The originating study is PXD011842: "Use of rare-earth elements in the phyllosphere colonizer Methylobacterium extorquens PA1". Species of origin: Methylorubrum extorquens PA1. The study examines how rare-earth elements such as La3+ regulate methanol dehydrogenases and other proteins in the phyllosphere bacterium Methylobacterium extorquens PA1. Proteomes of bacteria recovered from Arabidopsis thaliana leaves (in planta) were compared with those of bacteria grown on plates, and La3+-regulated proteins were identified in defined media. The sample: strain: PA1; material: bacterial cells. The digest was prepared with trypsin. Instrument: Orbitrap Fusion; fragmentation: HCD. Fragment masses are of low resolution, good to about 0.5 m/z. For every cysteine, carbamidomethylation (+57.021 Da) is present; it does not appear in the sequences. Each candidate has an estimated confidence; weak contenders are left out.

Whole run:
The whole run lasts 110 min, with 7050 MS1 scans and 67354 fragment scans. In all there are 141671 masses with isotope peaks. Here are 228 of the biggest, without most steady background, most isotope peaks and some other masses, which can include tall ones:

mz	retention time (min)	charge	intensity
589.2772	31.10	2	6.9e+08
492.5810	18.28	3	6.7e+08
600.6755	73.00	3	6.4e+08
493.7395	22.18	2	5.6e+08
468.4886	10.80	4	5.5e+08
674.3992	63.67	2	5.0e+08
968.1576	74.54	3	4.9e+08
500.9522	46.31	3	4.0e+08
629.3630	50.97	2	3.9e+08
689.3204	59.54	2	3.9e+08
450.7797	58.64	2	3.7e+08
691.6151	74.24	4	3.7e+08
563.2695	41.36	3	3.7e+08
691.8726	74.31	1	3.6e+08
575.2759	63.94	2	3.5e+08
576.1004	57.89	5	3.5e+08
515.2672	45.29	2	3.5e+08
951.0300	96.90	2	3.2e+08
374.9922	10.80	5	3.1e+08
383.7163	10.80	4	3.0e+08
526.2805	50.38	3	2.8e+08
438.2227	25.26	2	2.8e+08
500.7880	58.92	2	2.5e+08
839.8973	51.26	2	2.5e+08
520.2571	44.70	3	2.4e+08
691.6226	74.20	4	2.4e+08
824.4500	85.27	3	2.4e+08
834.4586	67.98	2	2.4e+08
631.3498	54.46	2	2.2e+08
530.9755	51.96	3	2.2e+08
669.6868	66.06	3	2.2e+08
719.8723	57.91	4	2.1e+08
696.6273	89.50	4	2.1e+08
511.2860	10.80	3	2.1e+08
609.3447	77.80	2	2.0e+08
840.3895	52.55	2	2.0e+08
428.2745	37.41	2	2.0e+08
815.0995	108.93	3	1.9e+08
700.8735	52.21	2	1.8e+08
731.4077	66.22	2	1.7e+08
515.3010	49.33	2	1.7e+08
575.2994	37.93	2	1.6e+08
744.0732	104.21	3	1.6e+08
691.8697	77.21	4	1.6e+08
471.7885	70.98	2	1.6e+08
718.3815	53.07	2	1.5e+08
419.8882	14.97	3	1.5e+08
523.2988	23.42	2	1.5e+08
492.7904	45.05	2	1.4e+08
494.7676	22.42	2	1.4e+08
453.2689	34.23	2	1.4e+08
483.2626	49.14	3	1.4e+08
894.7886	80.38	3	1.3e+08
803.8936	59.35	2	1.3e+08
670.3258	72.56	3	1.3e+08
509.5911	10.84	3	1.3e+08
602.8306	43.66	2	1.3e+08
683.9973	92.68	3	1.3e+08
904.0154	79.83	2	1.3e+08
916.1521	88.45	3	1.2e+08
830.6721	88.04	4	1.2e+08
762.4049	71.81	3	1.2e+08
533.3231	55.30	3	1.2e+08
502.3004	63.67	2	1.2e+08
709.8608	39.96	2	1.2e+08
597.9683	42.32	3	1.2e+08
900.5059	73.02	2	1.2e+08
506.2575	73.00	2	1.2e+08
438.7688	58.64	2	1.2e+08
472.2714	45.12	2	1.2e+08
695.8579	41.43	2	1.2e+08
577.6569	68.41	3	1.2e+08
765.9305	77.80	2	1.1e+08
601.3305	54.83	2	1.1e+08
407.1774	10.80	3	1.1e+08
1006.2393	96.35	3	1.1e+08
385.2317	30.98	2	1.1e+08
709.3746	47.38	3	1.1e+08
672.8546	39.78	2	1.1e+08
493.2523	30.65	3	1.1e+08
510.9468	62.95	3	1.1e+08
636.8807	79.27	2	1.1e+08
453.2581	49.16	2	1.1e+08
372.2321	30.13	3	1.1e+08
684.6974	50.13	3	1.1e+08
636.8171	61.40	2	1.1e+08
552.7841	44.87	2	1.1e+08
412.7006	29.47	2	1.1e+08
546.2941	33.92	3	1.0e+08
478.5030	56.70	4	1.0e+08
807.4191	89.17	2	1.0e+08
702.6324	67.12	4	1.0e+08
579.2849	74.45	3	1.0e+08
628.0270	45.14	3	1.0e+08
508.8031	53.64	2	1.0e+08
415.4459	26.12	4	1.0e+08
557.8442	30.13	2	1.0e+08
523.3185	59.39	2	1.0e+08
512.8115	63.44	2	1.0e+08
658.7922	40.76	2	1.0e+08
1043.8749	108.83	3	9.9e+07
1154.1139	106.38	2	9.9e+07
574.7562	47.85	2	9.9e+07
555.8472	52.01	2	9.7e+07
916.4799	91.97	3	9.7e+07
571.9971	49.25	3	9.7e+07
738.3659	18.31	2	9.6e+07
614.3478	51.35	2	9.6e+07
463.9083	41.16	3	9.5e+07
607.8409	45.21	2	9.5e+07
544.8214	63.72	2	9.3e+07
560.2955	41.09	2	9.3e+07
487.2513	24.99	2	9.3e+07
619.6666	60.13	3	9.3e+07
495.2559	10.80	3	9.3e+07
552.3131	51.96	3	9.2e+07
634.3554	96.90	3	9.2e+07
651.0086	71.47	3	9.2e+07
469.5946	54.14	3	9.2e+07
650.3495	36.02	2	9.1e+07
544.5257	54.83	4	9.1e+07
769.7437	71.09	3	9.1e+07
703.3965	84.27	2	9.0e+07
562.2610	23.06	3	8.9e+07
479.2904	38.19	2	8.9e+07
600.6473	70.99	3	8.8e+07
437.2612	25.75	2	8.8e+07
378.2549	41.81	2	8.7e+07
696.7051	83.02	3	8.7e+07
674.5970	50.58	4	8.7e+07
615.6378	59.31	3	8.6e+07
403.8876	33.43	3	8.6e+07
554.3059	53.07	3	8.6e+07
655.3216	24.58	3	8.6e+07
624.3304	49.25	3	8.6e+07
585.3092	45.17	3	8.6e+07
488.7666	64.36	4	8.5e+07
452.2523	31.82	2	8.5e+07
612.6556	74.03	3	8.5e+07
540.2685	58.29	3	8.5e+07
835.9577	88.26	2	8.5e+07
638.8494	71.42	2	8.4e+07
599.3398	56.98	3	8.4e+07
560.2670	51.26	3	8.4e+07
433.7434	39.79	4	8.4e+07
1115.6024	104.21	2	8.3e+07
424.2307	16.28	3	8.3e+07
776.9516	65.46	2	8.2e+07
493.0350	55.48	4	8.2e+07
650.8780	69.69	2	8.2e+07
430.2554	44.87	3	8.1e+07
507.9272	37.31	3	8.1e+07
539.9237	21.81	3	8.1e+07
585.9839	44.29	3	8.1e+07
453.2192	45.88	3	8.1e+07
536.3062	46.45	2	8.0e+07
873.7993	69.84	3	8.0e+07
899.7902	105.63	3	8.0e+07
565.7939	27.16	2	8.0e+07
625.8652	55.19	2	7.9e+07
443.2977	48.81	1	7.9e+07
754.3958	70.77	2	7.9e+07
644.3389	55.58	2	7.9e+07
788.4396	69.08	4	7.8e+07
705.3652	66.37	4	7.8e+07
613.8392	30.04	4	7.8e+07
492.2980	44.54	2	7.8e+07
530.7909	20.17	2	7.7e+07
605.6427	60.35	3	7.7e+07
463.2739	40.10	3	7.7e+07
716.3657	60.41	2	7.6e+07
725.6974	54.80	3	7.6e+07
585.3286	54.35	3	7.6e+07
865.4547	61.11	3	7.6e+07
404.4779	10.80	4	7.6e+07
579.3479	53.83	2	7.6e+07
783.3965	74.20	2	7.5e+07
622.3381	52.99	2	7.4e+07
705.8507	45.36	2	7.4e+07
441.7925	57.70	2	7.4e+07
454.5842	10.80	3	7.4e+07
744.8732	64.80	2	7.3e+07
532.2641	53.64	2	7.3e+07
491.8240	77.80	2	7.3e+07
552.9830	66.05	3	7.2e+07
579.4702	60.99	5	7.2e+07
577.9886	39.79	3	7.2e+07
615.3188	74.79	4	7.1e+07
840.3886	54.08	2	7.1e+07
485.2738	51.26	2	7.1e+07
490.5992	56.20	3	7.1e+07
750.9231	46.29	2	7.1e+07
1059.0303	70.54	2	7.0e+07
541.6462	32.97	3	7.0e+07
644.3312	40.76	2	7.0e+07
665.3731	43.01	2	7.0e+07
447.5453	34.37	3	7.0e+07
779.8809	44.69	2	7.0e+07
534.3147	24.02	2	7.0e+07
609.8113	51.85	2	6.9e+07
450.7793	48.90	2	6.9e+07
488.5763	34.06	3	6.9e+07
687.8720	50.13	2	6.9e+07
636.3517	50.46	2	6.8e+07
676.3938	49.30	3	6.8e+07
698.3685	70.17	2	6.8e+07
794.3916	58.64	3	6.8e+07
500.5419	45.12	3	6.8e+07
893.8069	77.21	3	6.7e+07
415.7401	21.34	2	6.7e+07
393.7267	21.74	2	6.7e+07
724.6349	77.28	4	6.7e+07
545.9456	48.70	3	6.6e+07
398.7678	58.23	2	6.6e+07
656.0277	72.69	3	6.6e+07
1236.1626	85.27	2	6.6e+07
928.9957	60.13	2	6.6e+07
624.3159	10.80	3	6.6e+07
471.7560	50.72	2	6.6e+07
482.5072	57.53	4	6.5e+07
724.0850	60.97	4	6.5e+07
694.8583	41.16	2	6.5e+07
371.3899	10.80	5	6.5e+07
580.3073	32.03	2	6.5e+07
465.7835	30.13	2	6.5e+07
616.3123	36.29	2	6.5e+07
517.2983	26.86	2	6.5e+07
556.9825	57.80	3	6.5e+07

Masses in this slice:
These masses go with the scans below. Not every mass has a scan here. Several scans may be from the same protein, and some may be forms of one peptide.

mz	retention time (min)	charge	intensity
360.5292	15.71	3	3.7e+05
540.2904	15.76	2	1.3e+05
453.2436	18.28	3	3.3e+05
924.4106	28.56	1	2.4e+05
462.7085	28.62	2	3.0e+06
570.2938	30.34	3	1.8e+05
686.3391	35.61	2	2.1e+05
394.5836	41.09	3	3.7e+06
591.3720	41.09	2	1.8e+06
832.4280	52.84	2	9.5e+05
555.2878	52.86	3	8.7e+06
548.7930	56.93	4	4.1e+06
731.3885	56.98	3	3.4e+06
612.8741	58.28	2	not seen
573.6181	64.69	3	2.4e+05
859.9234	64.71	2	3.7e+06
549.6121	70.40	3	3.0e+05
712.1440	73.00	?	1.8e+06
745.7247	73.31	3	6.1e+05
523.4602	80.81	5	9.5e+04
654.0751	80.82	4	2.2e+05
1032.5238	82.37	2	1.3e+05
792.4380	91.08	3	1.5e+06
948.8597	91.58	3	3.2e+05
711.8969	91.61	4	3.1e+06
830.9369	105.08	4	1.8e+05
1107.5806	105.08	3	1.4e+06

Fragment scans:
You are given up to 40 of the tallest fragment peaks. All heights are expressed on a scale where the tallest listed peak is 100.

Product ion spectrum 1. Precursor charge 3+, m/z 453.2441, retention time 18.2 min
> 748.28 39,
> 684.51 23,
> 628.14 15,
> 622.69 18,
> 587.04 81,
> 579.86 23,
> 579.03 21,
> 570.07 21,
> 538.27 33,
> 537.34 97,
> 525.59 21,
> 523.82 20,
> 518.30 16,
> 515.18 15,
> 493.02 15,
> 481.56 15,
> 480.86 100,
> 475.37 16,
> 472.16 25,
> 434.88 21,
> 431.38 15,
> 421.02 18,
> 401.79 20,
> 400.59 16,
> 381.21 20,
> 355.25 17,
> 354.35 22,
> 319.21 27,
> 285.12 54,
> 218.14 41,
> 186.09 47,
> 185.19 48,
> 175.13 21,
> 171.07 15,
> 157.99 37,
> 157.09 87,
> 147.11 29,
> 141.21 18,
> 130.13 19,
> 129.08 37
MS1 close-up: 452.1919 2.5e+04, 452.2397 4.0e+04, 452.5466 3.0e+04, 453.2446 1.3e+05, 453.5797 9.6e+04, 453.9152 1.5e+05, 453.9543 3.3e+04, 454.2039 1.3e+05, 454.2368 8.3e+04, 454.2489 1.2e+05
Explained peaks: 157.09 [y1-H2O]; 175.13 [y1]; 285.12 [b3]; 381.21 [b4-NH3]; 401.79 [y7²⁺]; 475.37 [y4]; 480.86 [y9²⁺]; 537.34 [y10²⁺]; 587.04 [y11²⁺]; 622.69 [y12²⁺]
Proposed peptide: NAVLGTTPEGSRR [0.99]

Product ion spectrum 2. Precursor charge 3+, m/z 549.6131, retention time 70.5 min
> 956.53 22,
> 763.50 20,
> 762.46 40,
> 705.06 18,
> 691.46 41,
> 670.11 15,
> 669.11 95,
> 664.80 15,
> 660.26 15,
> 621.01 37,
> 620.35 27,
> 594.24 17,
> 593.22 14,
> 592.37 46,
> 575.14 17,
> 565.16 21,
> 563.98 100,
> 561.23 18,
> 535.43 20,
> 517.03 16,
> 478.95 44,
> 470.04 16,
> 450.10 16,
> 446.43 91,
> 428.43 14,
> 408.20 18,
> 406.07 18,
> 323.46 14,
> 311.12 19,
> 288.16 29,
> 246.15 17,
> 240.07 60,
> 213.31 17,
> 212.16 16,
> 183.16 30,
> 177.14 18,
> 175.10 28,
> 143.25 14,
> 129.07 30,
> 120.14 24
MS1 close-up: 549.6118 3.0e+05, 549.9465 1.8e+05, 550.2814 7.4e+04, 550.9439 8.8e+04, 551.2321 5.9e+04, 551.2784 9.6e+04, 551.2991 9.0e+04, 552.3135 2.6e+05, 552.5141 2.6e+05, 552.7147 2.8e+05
Explained peaks: 175.10 [y1]; 212.16 [a2]; 240.07 [b2]; 246.15 [y2]; 311.12 [b3]; 406.07 [y3]; 408.20 [b4]; 446.43 [y12³⁺]; 450.10 [y7²⁺]; 478.95 [y8²⁺ or b10²⁺]; 535.43 [y9²⁺]; 561.23 [b6-NH3]; 563.98 [y10²⁺]; 592.37 [y4]; 593.22 [y4 13C]; 620.35 [y11²⁺]; 669.11 [y12²⁺]; 691.46 [y5 or b7]; 762.46 [y6]; 763.50 [y6 13C]; 956.53 [y8 or b10]
Proposed peptide: [-17.0265]-QQAPLGLGHAVWCAR [0.99]

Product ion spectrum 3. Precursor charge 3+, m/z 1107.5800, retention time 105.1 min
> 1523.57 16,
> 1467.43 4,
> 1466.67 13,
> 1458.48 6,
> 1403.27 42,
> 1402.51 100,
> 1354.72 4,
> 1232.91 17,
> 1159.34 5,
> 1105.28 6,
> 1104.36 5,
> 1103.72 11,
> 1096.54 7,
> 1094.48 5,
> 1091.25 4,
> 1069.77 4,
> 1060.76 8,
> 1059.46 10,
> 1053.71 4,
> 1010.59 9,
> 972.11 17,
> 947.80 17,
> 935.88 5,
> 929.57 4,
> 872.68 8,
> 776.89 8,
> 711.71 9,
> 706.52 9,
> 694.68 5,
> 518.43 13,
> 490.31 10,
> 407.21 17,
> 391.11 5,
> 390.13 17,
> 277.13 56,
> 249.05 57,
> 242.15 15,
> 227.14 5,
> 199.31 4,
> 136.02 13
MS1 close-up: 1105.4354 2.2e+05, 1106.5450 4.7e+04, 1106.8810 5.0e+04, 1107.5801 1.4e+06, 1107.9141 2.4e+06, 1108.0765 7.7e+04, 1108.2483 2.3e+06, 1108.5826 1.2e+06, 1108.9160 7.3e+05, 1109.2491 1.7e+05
Explained peaks: 249.05 [a2]; 277.13 [b2]; 390.13 [b3]; 391.11 [b3 13C]; 490.31 [y4]; 518.43 [b4]; 706.52 [y6]; 947.80 [y8]; 972.11 [y27-H2O³⁺]; 1053.71 [y29³⁺]; 1059.46 [y20²⁺]; 1060.76 [y9]; 1159.34 [y22²⁺]; 1232.91 [y23²⁺]; 1402.51 [y26²⁺]; 1466.67 [y27²⁺]
Proposed peptide: YILQPEIFSILERGETGAGGEIQLTDAMIR [0.90]

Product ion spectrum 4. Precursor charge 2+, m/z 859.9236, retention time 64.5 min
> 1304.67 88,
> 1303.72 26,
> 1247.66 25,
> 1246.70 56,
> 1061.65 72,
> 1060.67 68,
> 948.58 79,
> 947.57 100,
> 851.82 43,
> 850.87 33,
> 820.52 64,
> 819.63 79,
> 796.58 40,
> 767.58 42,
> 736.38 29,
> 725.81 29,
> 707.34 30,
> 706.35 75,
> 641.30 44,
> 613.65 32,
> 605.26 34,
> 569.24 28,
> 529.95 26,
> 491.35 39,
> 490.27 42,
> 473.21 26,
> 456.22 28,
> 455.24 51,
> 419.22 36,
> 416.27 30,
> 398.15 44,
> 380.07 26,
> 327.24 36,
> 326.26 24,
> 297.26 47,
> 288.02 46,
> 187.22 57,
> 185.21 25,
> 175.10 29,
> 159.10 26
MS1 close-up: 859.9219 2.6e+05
Compared with scan 3, this peptide measures about 1601.89 Da lighter. Shared peaks include that scan's y4, y6, y8 and y9.
Explained peaks: 159.10 [a2]; 175.10 [y1]; 187.22 [b2]; 288.02 [b3 or y2]; 327.24 [b4-H2O]; 398.15 [b5-H2O]; 416.27 [b5]; 419.22 [y3]; 455.24 [b6-H2O]; 473.21 [b6]; 490.27 [y4]; 529.95 [b7]; 605.26 [y5]; 641.30 [b8-H2O]; 706.35 [y6]; 707.34 [y6 13C]; 819.63 [y7]; 850.87 [precursor-H2O²⁺]; 947.57 [y8]; 1060.67 [y9]; 1246.70 [y11]; 1247.66 [y11 13C]; 1303.72 [y12]
Proposed peptide: GETGAGGEIQLTDAMIR [0.99]

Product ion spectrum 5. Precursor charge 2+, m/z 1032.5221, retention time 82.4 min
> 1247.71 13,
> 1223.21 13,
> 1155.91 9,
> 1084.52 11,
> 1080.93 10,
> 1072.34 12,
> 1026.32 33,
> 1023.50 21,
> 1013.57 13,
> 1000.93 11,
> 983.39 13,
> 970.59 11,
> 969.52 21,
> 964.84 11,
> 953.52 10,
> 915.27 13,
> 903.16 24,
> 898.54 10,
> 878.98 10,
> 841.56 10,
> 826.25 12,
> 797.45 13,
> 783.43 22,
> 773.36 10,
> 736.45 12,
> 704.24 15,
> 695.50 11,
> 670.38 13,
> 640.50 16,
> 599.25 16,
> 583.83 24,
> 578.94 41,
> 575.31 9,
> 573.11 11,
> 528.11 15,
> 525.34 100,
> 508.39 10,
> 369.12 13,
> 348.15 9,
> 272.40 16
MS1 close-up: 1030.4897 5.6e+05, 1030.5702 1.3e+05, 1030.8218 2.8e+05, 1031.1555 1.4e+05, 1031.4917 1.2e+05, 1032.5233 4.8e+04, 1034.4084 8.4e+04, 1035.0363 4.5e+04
Explained peaks: 348.15 [b3]; 369.12 [y3-H2O]; 573.11 [y5]; 704.24 [b7]; 841.56 [y8]; 1013.57 [y10]; 1023.50 [precursor-H2O²⁺]; 1247.71 [y12]
Proposed peptide: YLAAIDGLAYGDNPGEGLVR [0.90]

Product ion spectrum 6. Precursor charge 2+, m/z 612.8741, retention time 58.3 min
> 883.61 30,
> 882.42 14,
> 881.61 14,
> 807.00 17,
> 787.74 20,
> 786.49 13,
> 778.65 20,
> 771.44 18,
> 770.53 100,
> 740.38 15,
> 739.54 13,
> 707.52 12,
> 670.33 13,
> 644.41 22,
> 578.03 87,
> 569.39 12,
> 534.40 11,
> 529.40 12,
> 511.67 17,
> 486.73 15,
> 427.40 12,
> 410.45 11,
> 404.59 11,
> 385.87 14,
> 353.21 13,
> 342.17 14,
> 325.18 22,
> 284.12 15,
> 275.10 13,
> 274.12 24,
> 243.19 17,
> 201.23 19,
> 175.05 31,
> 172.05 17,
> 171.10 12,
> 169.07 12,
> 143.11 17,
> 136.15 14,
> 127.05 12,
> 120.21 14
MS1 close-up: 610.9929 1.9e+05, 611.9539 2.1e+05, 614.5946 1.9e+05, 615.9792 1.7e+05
Explained peaks: 172.05 [b1]; 175.05 [y1]; 243.19 [b2]; 325.18 [b3-NH3]; 342.17 [b3]; 385.87 [y8²⁺]; 427.40 [a4]; 534.40 [b5-H2O]; 770.53 [y8]; 771.44 [y8 13C]; 883.61 [y9]
Proposed peptide: [+43.0058]-KAVLPVAGLGTR [0.25] / K[+43.0058]AVLPVAGLGTR [0.10]

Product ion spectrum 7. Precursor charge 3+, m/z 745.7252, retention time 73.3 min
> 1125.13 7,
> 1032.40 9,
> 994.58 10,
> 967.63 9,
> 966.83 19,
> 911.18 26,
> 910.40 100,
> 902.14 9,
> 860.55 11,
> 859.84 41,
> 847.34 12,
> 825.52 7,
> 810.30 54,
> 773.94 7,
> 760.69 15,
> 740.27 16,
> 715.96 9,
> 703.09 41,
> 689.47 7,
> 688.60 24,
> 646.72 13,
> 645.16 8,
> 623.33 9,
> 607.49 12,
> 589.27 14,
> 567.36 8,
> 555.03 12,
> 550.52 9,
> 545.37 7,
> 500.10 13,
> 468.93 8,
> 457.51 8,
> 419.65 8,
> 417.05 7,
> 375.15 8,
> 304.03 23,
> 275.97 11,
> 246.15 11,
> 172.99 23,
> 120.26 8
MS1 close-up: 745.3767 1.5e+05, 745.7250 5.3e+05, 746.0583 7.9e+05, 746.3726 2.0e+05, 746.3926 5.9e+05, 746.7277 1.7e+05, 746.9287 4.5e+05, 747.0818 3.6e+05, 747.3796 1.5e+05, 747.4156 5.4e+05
Explained peaks: 172.99 [b1]; 246.15 [y2]; 304.03 [b2]; 375.15 [y3]; 468.93 [y12³⁺]; 500.10 [b4-H2O]; 567.36 [y10-H2O²⁺ or y15-H2O³⁺]; 589.27 [y5]; 688.60 [y18³⁺]; 703.09 [y12²⁺]; 760.69 [y13²⁺]; 810.30 [y14²⁺]; 825.52 [y7]; 859.84 [y15²⁺]; 910.40 [y16²⁺]; 966.83 [y17²⁺]; 1032.40 [y18²⁺]
Proposed peptide: [+43.0058]-EMLTVVDRPVVQHVVDEAR [0.90]

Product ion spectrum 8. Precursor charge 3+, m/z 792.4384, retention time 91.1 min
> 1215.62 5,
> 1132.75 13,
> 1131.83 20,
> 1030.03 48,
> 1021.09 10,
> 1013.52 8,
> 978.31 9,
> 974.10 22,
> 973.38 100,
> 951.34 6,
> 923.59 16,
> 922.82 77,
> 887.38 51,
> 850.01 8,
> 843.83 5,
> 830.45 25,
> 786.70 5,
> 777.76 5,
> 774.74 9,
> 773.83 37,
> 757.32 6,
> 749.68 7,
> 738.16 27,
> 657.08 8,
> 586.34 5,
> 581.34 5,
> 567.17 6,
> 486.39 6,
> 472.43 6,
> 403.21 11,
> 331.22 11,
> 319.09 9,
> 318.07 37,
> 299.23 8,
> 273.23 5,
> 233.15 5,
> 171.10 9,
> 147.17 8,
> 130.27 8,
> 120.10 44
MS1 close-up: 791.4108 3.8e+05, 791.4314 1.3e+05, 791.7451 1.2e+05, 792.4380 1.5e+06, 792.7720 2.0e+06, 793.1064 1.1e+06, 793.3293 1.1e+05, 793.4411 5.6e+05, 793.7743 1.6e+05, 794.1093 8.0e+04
Explained peaks: 120.10 [imm(F)]; 147.17 [y1]; 171.10 [b2]; 318.07 [b3]; 331.22 [y3]; 403.21 [a4]; 738.16 [y13²⁺]; 773.83 [y14²⁺]; 786.70 [precursor-H2O³⁺]; 830.45 [b8]; 887.38 [y16²⁺]; 922.82 [y17²⁺]; 973.38 [y18²⁺]; 1030.03 [y19²⁺]; 1131.83 [y21²⁺]
Proposed peptide: IGFLTANLAYGLERPELADALK [0.99]

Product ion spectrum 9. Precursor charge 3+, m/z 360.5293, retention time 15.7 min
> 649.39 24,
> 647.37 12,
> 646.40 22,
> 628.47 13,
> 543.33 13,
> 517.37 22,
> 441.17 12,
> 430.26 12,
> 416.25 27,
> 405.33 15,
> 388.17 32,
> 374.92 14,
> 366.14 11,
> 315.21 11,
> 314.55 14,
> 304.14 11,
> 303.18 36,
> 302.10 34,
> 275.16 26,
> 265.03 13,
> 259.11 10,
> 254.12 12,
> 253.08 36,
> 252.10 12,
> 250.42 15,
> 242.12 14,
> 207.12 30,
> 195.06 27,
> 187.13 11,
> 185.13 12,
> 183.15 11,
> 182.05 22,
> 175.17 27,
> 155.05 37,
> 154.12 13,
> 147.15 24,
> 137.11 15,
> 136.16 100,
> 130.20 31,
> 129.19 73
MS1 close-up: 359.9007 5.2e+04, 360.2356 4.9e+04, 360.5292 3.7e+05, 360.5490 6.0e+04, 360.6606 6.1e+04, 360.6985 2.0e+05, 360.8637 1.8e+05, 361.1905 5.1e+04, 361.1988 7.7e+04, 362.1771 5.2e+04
Explained peaks: 129.19 [y1-H2O]; 136.16 [imm(Y)]; 147.15 [y1]; 259.11 [y4²⁺]; 275.16 [y2]; 388.17 [y3]; 405.33 [y6²⁺]; 416.25 [b4-H2O]; 517.37 [y4]; 646.40 [y5]; 647.37 [y5 13C]
Proposed peptide: QAAYEELKK [0.99]

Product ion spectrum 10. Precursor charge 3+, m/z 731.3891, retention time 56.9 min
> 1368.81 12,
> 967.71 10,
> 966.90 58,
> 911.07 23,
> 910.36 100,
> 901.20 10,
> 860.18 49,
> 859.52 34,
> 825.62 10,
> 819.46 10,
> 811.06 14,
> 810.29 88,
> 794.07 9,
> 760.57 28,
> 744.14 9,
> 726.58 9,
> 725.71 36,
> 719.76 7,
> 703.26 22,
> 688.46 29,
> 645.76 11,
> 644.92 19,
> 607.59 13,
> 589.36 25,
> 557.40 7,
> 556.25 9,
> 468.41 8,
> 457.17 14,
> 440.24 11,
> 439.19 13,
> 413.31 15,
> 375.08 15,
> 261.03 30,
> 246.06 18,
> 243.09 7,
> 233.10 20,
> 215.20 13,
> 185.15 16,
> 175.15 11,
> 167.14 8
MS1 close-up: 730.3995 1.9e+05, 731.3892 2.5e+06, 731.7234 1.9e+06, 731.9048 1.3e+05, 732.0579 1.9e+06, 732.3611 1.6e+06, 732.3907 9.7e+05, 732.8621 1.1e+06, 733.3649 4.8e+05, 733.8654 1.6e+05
Relative to scan 7, the neutral mass is about 43.01 Da lighter. The peaks in common include scan 7's y5, y7, y12²⁺, y13²⁺, y14²⁺, y15²⁺, y16²⁺ and y17²⁺. Shifted by that mass: scan 7's b2 to 261.03.
Explained peaks: 175.15 [y1]; 233.10 [a2]; 243.09 [b2-H2O]; 246.06 [y2]; 261.03 [b2]; 375.08 [y3]; 413.31 [y7²⁺]; 457.17 [b4-H2O]; 556.25 [b5-H2O]; 589.36 [y5]; 644.92 [y17³⁺]; 688.46 [y6]; 703.26 [y12²⁺]; 725.71 [precursor-H2O³⁺]; 744.14 [b13-H2O²⁺]; 760.57 [y13²⁺]; 810.29 [y14²⁺]; 825.62 [y7]; 859.52 [y15²⁺]; 910.36 [y16²⁺]; 966.90 [y17²⁺]
Proposed peptide: EMLTVVDRPVVQHVVDEAR [0.99]

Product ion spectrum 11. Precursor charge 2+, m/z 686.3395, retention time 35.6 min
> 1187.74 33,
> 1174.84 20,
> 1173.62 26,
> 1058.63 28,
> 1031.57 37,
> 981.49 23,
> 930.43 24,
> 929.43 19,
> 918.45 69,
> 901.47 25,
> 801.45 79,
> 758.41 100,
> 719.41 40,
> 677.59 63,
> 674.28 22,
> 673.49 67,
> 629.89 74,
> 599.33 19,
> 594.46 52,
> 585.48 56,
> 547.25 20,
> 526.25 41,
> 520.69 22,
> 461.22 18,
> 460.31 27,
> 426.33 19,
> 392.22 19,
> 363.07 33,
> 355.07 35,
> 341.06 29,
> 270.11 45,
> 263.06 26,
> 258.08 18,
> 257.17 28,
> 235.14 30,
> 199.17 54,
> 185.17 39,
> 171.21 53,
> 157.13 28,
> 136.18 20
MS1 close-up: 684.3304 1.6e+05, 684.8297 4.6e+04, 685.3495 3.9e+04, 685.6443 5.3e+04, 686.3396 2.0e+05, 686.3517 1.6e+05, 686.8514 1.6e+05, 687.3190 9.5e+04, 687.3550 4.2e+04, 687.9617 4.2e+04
Explained peaks: 136.18 [imm(Y)]; 157.13 [a2 or y1-H2O]; 185.17 [b2]; 363.07 [y3]; 526.25 [y4]; 594.46 [y9²⁺]; 599.33 [b10²⁺]; 629.89 [y10²⁺]; 673.49 [y5]; 677.59 [precursor-H2O²⁺]; 801.45 [y6]; 929.43 [y7]; 981.49 [a8]; 1058.63 [y8]; 1187.74 [y9]
Proposed peptide: LAEEQKFYGMR [0.99]

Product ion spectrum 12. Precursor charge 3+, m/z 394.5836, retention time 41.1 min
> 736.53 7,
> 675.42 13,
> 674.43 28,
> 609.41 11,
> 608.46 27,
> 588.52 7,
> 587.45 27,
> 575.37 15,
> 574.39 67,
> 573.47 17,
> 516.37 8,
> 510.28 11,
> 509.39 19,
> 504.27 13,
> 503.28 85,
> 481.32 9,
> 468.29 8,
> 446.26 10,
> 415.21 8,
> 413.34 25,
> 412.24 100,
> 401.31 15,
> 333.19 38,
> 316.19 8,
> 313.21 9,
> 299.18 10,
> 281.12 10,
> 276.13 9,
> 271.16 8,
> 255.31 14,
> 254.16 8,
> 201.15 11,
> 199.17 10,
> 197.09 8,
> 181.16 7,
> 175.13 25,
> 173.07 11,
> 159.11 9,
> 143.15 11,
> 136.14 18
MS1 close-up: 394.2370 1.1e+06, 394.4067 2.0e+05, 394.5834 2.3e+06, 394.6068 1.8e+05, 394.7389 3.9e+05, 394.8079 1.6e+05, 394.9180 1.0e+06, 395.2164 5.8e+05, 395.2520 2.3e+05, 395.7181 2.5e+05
Explained peaks: 175.13 [y1]; 255.31 [b5²⁺]; 271.16 [a3]; 276.13 [y2]; 281.12 [b3-H2O]; 299.18 [b3]; 316.19 [y3-NH3]; 333.19 [y3]; 412.24 [b4]; 413.34 [b4 13C]; 446.26 [y4]; 481.32 [a5]; 503.28 [y5]; 509.39 [b5]; 574.39 [y6]; 575.37 [y6 13C]; 608.46 [b6]; 609.41 [b6 13C]; 736.53 [b8]
Proposed peptide: KAVLPVAGLGTR [0.99]

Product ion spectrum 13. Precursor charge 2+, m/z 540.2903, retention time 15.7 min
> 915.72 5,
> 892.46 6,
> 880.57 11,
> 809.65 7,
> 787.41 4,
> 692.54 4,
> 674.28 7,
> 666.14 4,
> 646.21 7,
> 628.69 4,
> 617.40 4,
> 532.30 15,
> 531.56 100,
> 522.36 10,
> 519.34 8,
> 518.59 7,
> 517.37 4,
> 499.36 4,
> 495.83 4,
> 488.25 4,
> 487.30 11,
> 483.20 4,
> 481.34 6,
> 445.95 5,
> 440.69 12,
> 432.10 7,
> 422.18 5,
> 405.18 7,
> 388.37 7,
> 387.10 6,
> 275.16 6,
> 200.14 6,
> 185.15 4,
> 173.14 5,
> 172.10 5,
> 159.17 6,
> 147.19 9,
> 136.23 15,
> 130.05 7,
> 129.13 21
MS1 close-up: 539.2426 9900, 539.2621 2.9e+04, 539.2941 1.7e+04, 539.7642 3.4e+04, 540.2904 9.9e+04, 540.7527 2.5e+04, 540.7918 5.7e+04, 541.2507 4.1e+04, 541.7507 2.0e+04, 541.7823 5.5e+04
Same neutral mass as scan 9, in a different charge state and at about the same time. The peaks in common include that scan's y1, y2, y3 and y4.
Explained peaks: 129.13 [y1-H2O]; 136.23 [imm(Y)]; 147.19 [y1]; 172.10 [a2]; 200.14 [b2]; 275.16 [y2]; 388.37 [y3]; 440.69 [y7²⁺]; 499.36 [y4-H2O]; 517.37 [y4]; 531.56 [precursor-H2O²⁺]; 674.28 [b6-H2O]; 787.41 [b7-H2O]; 809.65 [y6]; 880.57 [y7]
Proposed peptide: QAAYEELKK [0.99]

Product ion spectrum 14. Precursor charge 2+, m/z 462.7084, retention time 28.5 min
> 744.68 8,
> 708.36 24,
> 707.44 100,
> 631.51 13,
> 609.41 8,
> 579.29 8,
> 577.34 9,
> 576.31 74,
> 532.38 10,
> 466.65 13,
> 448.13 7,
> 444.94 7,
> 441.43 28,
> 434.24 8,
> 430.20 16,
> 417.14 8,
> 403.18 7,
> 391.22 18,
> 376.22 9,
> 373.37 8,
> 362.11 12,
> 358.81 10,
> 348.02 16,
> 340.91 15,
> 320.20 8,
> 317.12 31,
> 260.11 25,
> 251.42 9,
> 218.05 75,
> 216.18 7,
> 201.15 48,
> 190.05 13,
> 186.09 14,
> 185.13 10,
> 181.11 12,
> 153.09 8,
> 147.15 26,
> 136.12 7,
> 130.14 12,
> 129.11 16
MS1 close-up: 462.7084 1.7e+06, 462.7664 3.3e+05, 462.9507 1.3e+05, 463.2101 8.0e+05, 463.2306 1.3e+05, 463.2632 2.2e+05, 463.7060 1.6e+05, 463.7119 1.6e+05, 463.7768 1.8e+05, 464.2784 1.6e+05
Explained peaks: 129.11 [y1-H2O]; 147.15 [y1]; 190.05 [a2]; 218.05 [b2]; 260.11 [y2 or y4²⁺]; 391.22 [y3]; 434.24 [y7²⁺]; 576.31 [y5]; 577.34 [y5 13C]; 707.44 [y6]; 708.36 [y6 13C]
Proposed peptide: GCMGQMLK [0.99]

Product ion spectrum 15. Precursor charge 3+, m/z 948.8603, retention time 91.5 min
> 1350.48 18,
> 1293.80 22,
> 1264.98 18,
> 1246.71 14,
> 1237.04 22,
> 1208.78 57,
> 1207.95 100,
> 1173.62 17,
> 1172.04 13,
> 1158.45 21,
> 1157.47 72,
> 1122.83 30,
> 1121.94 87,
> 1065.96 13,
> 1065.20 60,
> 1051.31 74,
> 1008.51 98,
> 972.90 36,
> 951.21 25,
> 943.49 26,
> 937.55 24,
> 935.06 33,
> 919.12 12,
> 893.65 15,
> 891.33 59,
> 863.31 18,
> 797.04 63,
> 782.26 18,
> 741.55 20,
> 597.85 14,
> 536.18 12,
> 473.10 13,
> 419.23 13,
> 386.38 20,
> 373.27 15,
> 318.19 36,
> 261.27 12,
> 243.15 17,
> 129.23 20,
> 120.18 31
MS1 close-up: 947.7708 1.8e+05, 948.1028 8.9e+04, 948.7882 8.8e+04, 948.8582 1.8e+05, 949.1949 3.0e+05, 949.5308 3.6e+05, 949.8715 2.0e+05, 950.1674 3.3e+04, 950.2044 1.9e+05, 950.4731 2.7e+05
Relative to scan 8, this peptide measures about 469.27 Da heavier. Shared peaks include that scan's b3. Shifted by that mass, divided by the ion's charge: scan 8's y13²⁺ to 972.90 (y17²⁺ here), y14²⁺ to 1008.51 (y18²⁺ here), y16²⁺ to 1121.94 (y20²⁺ here), y17²⁺ to 1157.47 (y21²⁺ here), y18²⁺ to 1207.95 (y22²⁺ here).
Explained peaks: 120.18 [imm(F)]; 318.19 [b3]; 741.55 [y13²⁺]; 797.04 [y14-H2O²⁺]; 891.33 [y16²⁺]; 972.90 [y17²⁺]; 1008.51 [y18²⁺]; 1121.94 [y20²⁺]; 1157.47 [y21²⁺]; 1207.95 [y22²⁺]
Proposed peptide: IGFLTANLAYGLERPELADALKAEIR [0.90]

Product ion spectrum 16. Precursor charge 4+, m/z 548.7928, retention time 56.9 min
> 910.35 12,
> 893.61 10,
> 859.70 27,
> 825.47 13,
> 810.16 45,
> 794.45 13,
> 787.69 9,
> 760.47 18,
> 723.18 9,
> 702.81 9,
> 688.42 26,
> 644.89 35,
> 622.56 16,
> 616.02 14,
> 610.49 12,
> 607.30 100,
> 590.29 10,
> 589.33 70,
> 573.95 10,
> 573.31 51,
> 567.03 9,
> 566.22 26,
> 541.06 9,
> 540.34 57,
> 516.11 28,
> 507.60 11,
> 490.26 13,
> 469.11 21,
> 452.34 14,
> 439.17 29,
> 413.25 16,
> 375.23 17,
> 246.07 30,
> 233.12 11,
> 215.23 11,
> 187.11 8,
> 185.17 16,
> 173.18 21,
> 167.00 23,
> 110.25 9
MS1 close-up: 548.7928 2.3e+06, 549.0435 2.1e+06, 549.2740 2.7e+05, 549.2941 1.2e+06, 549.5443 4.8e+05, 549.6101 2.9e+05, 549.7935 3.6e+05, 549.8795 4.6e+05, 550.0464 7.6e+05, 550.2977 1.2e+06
Same neutral mass as scan 10, in a different charge state and at about the same time. Recurring here: scan 10's y6, y7, y7²⁺, y12²⁺, y14²⁺, y15²⁺, y16²⁺ and y17³⁺.
Explained peaks: 110.25 [imm(H)]; 233.12 [a2]; 246.07 [y2]; 375.23 [y3]; 413.25 [y7²⁺]; 469.11 [y12³⁺]; 490.26 [y4]; 507.60 [y13³⁺]; 540.34 [y14³⁺]; 573.31 [y15³⁺]; 589.33 [y5]; 590.29 [y5 13C]; 607.30 [y16³⁺]; 616.02 [y11-H2O²⁺]; 644.89 [y17³⁺]; 688.42 [y6]; 702.81 [y12²⁺]; 760.47 [y13²⁺ or a7]; 810.16 [y14²⁺]; 825.47 [y7]; 859.70 [y15²⁺]; 910.35 [y16²⁺]
Proposed peptide: EMLTVVDRPVVQHVVDEAR [0.99]

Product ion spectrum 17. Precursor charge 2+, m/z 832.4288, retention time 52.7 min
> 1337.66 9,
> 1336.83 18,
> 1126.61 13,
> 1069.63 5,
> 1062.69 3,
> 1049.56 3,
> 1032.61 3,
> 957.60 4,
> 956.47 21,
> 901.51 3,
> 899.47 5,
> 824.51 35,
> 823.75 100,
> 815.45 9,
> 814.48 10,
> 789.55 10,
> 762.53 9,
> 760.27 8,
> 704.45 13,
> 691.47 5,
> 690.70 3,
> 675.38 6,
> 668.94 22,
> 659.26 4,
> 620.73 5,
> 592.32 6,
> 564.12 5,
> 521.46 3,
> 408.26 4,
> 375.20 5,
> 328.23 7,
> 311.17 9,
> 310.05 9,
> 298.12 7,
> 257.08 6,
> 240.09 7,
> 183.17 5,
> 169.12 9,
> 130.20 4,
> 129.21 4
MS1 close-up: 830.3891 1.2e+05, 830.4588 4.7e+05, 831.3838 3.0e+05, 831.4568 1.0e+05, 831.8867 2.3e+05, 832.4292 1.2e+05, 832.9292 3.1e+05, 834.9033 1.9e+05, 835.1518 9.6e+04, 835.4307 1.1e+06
Against scan 2, this peptide measures about 17.03 Da heavier. Recurring here: that scan's y4, y6, y10²⁺ and y12²⁺. Moved by the same mass: scan 2's b2 to 257.08, b3 to 328.23.
Explained peaks: 240.09 [b2-NH3]; 257.08 [b2]; 310.05 [b3-H2O]; 328.23 [b3]; 408.26 [b4-NH3]; 521.46 [b5-NH3]; 564.12 [y10²⁺]; 592.32 [y4]; 668.94 [y12²⁺]; 704.45 [y13²⁺]; 762.53 [y6]; 823.75 [precursor-H2O²⁺]; 899.47 [y7]; 956.47 [y8]; 957.60 [y8 13C]; 1069.63 [y9]; 1126.61 [y10]; 1336.83 [y12]; 1337.66 [y12 13C]
Proposed peptide: QQAPLGLGHAVWCAR [0.99]

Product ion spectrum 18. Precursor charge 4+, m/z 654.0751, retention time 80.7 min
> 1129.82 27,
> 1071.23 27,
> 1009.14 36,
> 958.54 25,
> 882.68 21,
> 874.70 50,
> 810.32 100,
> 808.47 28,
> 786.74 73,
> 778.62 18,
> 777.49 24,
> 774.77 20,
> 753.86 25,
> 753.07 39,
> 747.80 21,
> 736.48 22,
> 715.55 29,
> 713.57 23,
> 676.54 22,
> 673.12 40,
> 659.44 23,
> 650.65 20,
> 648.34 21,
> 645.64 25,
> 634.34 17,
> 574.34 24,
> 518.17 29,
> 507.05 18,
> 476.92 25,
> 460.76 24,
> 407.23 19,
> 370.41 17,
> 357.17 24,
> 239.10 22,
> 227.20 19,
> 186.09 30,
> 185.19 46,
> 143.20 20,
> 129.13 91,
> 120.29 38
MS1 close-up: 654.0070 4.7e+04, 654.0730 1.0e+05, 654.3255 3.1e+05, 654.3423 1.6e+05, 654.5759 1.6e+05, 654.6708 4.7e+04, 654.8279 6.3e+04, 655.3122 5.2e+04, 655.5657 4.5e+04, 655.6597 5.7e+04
Explained peaks: 120.29 [imm(F)]; 129.13 [b3²⁺]; 239.10 [b3-H2O]; 357.17 [b7²⁺]; 407.23 [y6²⁺]; 634.34 [y15³⁺]; 659.44 [y10²⁺ or y5-NH3]; 673.12 [y16³⁺]; 676.54 [y5]; 713.57 [b7 or b13-H2O²⁺]; 786.74 [b14²⁺ or y19³⁺]; 810.32 [y20³⁺]; 882.68 [y14²⁺]; 1129.82 [y18²⁺]
Proposed peptide: GKAVIEDHFDIAFELDHMLQER [0.99]

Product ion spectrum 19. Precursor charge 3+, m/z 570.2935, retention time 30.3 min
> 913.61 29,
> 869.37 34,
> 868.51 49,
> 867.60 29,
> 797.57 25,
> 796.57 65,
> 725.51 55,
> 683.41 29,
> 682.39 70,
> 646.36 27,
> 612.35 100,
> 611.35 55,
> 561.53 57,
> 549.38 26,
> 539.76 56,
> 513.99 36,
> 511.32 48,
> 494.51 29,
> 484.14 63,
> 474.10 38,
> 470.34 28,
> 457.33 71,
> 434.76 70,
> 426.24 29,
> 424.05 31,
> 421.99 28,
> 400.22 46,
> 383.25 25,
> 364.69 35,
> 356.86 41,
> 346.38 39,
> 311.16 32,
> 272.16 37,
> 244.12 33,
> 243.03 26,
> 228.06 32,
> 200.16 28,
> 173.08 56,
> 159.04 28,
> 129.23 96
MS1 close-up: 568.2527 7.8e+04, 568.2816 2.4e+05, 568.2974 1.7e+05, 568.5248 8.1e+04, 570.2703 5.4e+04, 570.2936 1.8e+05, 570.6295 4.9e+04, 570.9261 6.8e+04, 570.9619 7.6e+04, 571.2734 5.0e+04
Explained peaks: 129.23 [y1-H2O]; 200.16 [b2]; 383.25 [b4-NH3]; 400.22 [b4]; 421.99 [b8²⁺]; 424.05 [y3]; 457.33 [b9²⁺]; 511.32 [y4]; 549.38 [b11²⁺]; 612.35 [y5]; 646.36 [y12-H2O²⁺]; 725.51 [y6]; 796.57 [y7]; 797.57 [y7 13C]; 867.60 [y8]; 913.61 [b9]
Proposed peptide: AKLSPGCQAAITSYNK [0.99]

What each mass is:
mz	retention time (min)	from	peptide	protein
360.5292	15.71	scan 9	QAAYEELKK	UTP--glucose-1-phosphate uridylyltransferase (B7KVL0)
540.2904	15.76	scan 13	QAAYEELKK	UTP--glucose-1-phosphate uridylyltransferase (B7KVL0)
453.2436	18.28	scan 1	NAVLGTTPEGSRR	Peptidase M48 domain-containing protein (A0A2N9ANZ3)
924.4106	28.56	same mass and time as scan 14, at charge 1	GCMGQMLK	UTP--glucose-1-phosphate uridylyltransferase (B7KVL0)
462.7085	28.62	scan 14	GCMGQMLK	UTP--glucose-1-phosphate uridylyltransferase (B7KVL0)
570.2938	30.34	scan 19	AKLSPGCQAAITSYNK	3',5'-cyclic-nucleotide phosphodiesterase (A0A1S1P2Y7)
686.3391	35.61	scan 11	LAEEQKFYGMR	UTP--glucose-1-phosphate uridylyltransferase (B7KVL0)
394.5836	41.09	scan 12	KAVLPVAGLGTR	UTP--glucose-1-phosphate uridylyltransferase (B7KVL0)
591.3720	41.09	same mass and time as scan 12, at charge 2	KAVLPVAGLGTR	UTP--glucose-1-phosphate uridylyltransferase (B7KVL0)
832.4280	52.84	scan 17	QQAPLGLGHAVWCAR	UTP--glucose-1-phosphate uridylyltransferase (B7KVL0)
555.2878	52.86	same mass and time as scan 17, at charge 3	QQAPLGLGHAVWCAR	UTP--glucose-1-phosphate uridylyltransferase (B7KVL0)
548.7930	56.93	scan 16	EMLTVVDRPVVQHVVDEAR	UTP--glucose-1-phosphate uridylyltransferase (B7KVL0)
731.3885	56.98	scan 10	EMLTVVDRPVVQHVVDEAR	UTP--glucose-1-phosphate uridylyltransferase (B7KVL0)
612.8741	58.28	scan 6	[+43.0058]-KAVLPVAGLGTR (only a guess)	UTP--glucose-1-phosphate uridylyltransferase (B7KVL0), if the peptide is right
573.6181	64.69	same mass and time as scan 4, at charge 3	GETGAGGEIQLTDAMIR	UTP--glucose-1-phosphate uridylyltransferase (B7KVL0)
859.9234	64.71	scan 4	GETGAGGEIQLTDAMIR	UTP--glucose-1-phosphate uridylyltransferase (B7KVL0)
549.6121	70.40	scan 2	[-17.0265]-QQAPLGLGHAVWCAR	UTP--glucose-1-phosphate uridylyltransferase (B7KVL0)
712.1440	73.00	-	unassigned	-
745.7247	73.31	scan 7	[+43.0058]-EMLTVVDRPVVQHVVDEAR	UTP--glucose-1-phosphate uridylyltransferase (B7KVL0)
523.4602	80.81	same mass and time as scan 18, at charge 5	GKAVIEDHFDIAFELDHMLQER	UTP--glucose-1-phosphate uridylyltransferase (B7KVL0)
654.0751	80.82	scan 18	GKAVIEDHFDIAFELDHMLQER	UTP--glucose-1-phosphate uridylyltransferase (B7KVL0)
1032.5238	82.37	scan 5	YLAAIDGLAYGDNPGEGLVR	Peptidase M48 domain-containing protein (A0A2N9ANZ3)
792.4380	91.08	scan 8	IGFLTANLAYGLERPELADALK	UTP--glucose-1-phosphate uridylyltransferase (B7KVL0)
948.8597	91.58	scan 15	IGFLTANLAYGLERPELADALKAEIR	UTP--glucose-1-phosphate uridylyltransferase (B7KVL0)
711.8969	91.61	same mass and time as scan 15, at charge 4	IGFLTANLAYGLERPELADALKAEIR	UTP--glucose-1-phosphate uridylyltransferase (B7KVL0)
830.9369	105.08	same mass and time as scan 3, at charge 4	YILQPEIFSILERGETGAGGEIQLTDAMIR	UTP--glucose-1-phosphate uridylyltransferase (B7KVL0)
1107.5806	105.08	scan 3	YILQPEIFSILERGETGAGGEIQLTDAMIR	UTP--glucose-1-phosphate uridylyltransferase (B7KVL0)

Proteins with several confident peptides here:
- Scans 1 and 5: 2 peptides of Peptidase M48 domain-containing protein (TK0001_2420, A0A2N9ANZ3, Methylorubrum extorquens). These scans cover residues 288-307 and 333-345 of its 500 residues.
- Scans 2, 3, 4, 7, 8, 9, 10, 11, 12, 13, 14, 15, 16, 17 and 18: 11 peptides of UTP--glucose-1-phosphate uridylyltransferase (Mchl_3598, B7KVL0, Methylorubrum extorquens). These scans cover residues 11-22, 33-51, 65-86, 89-97, 110-124, 143-150, 210-250 and 262-287 of its 293 residues. Scan 6 may belong here too.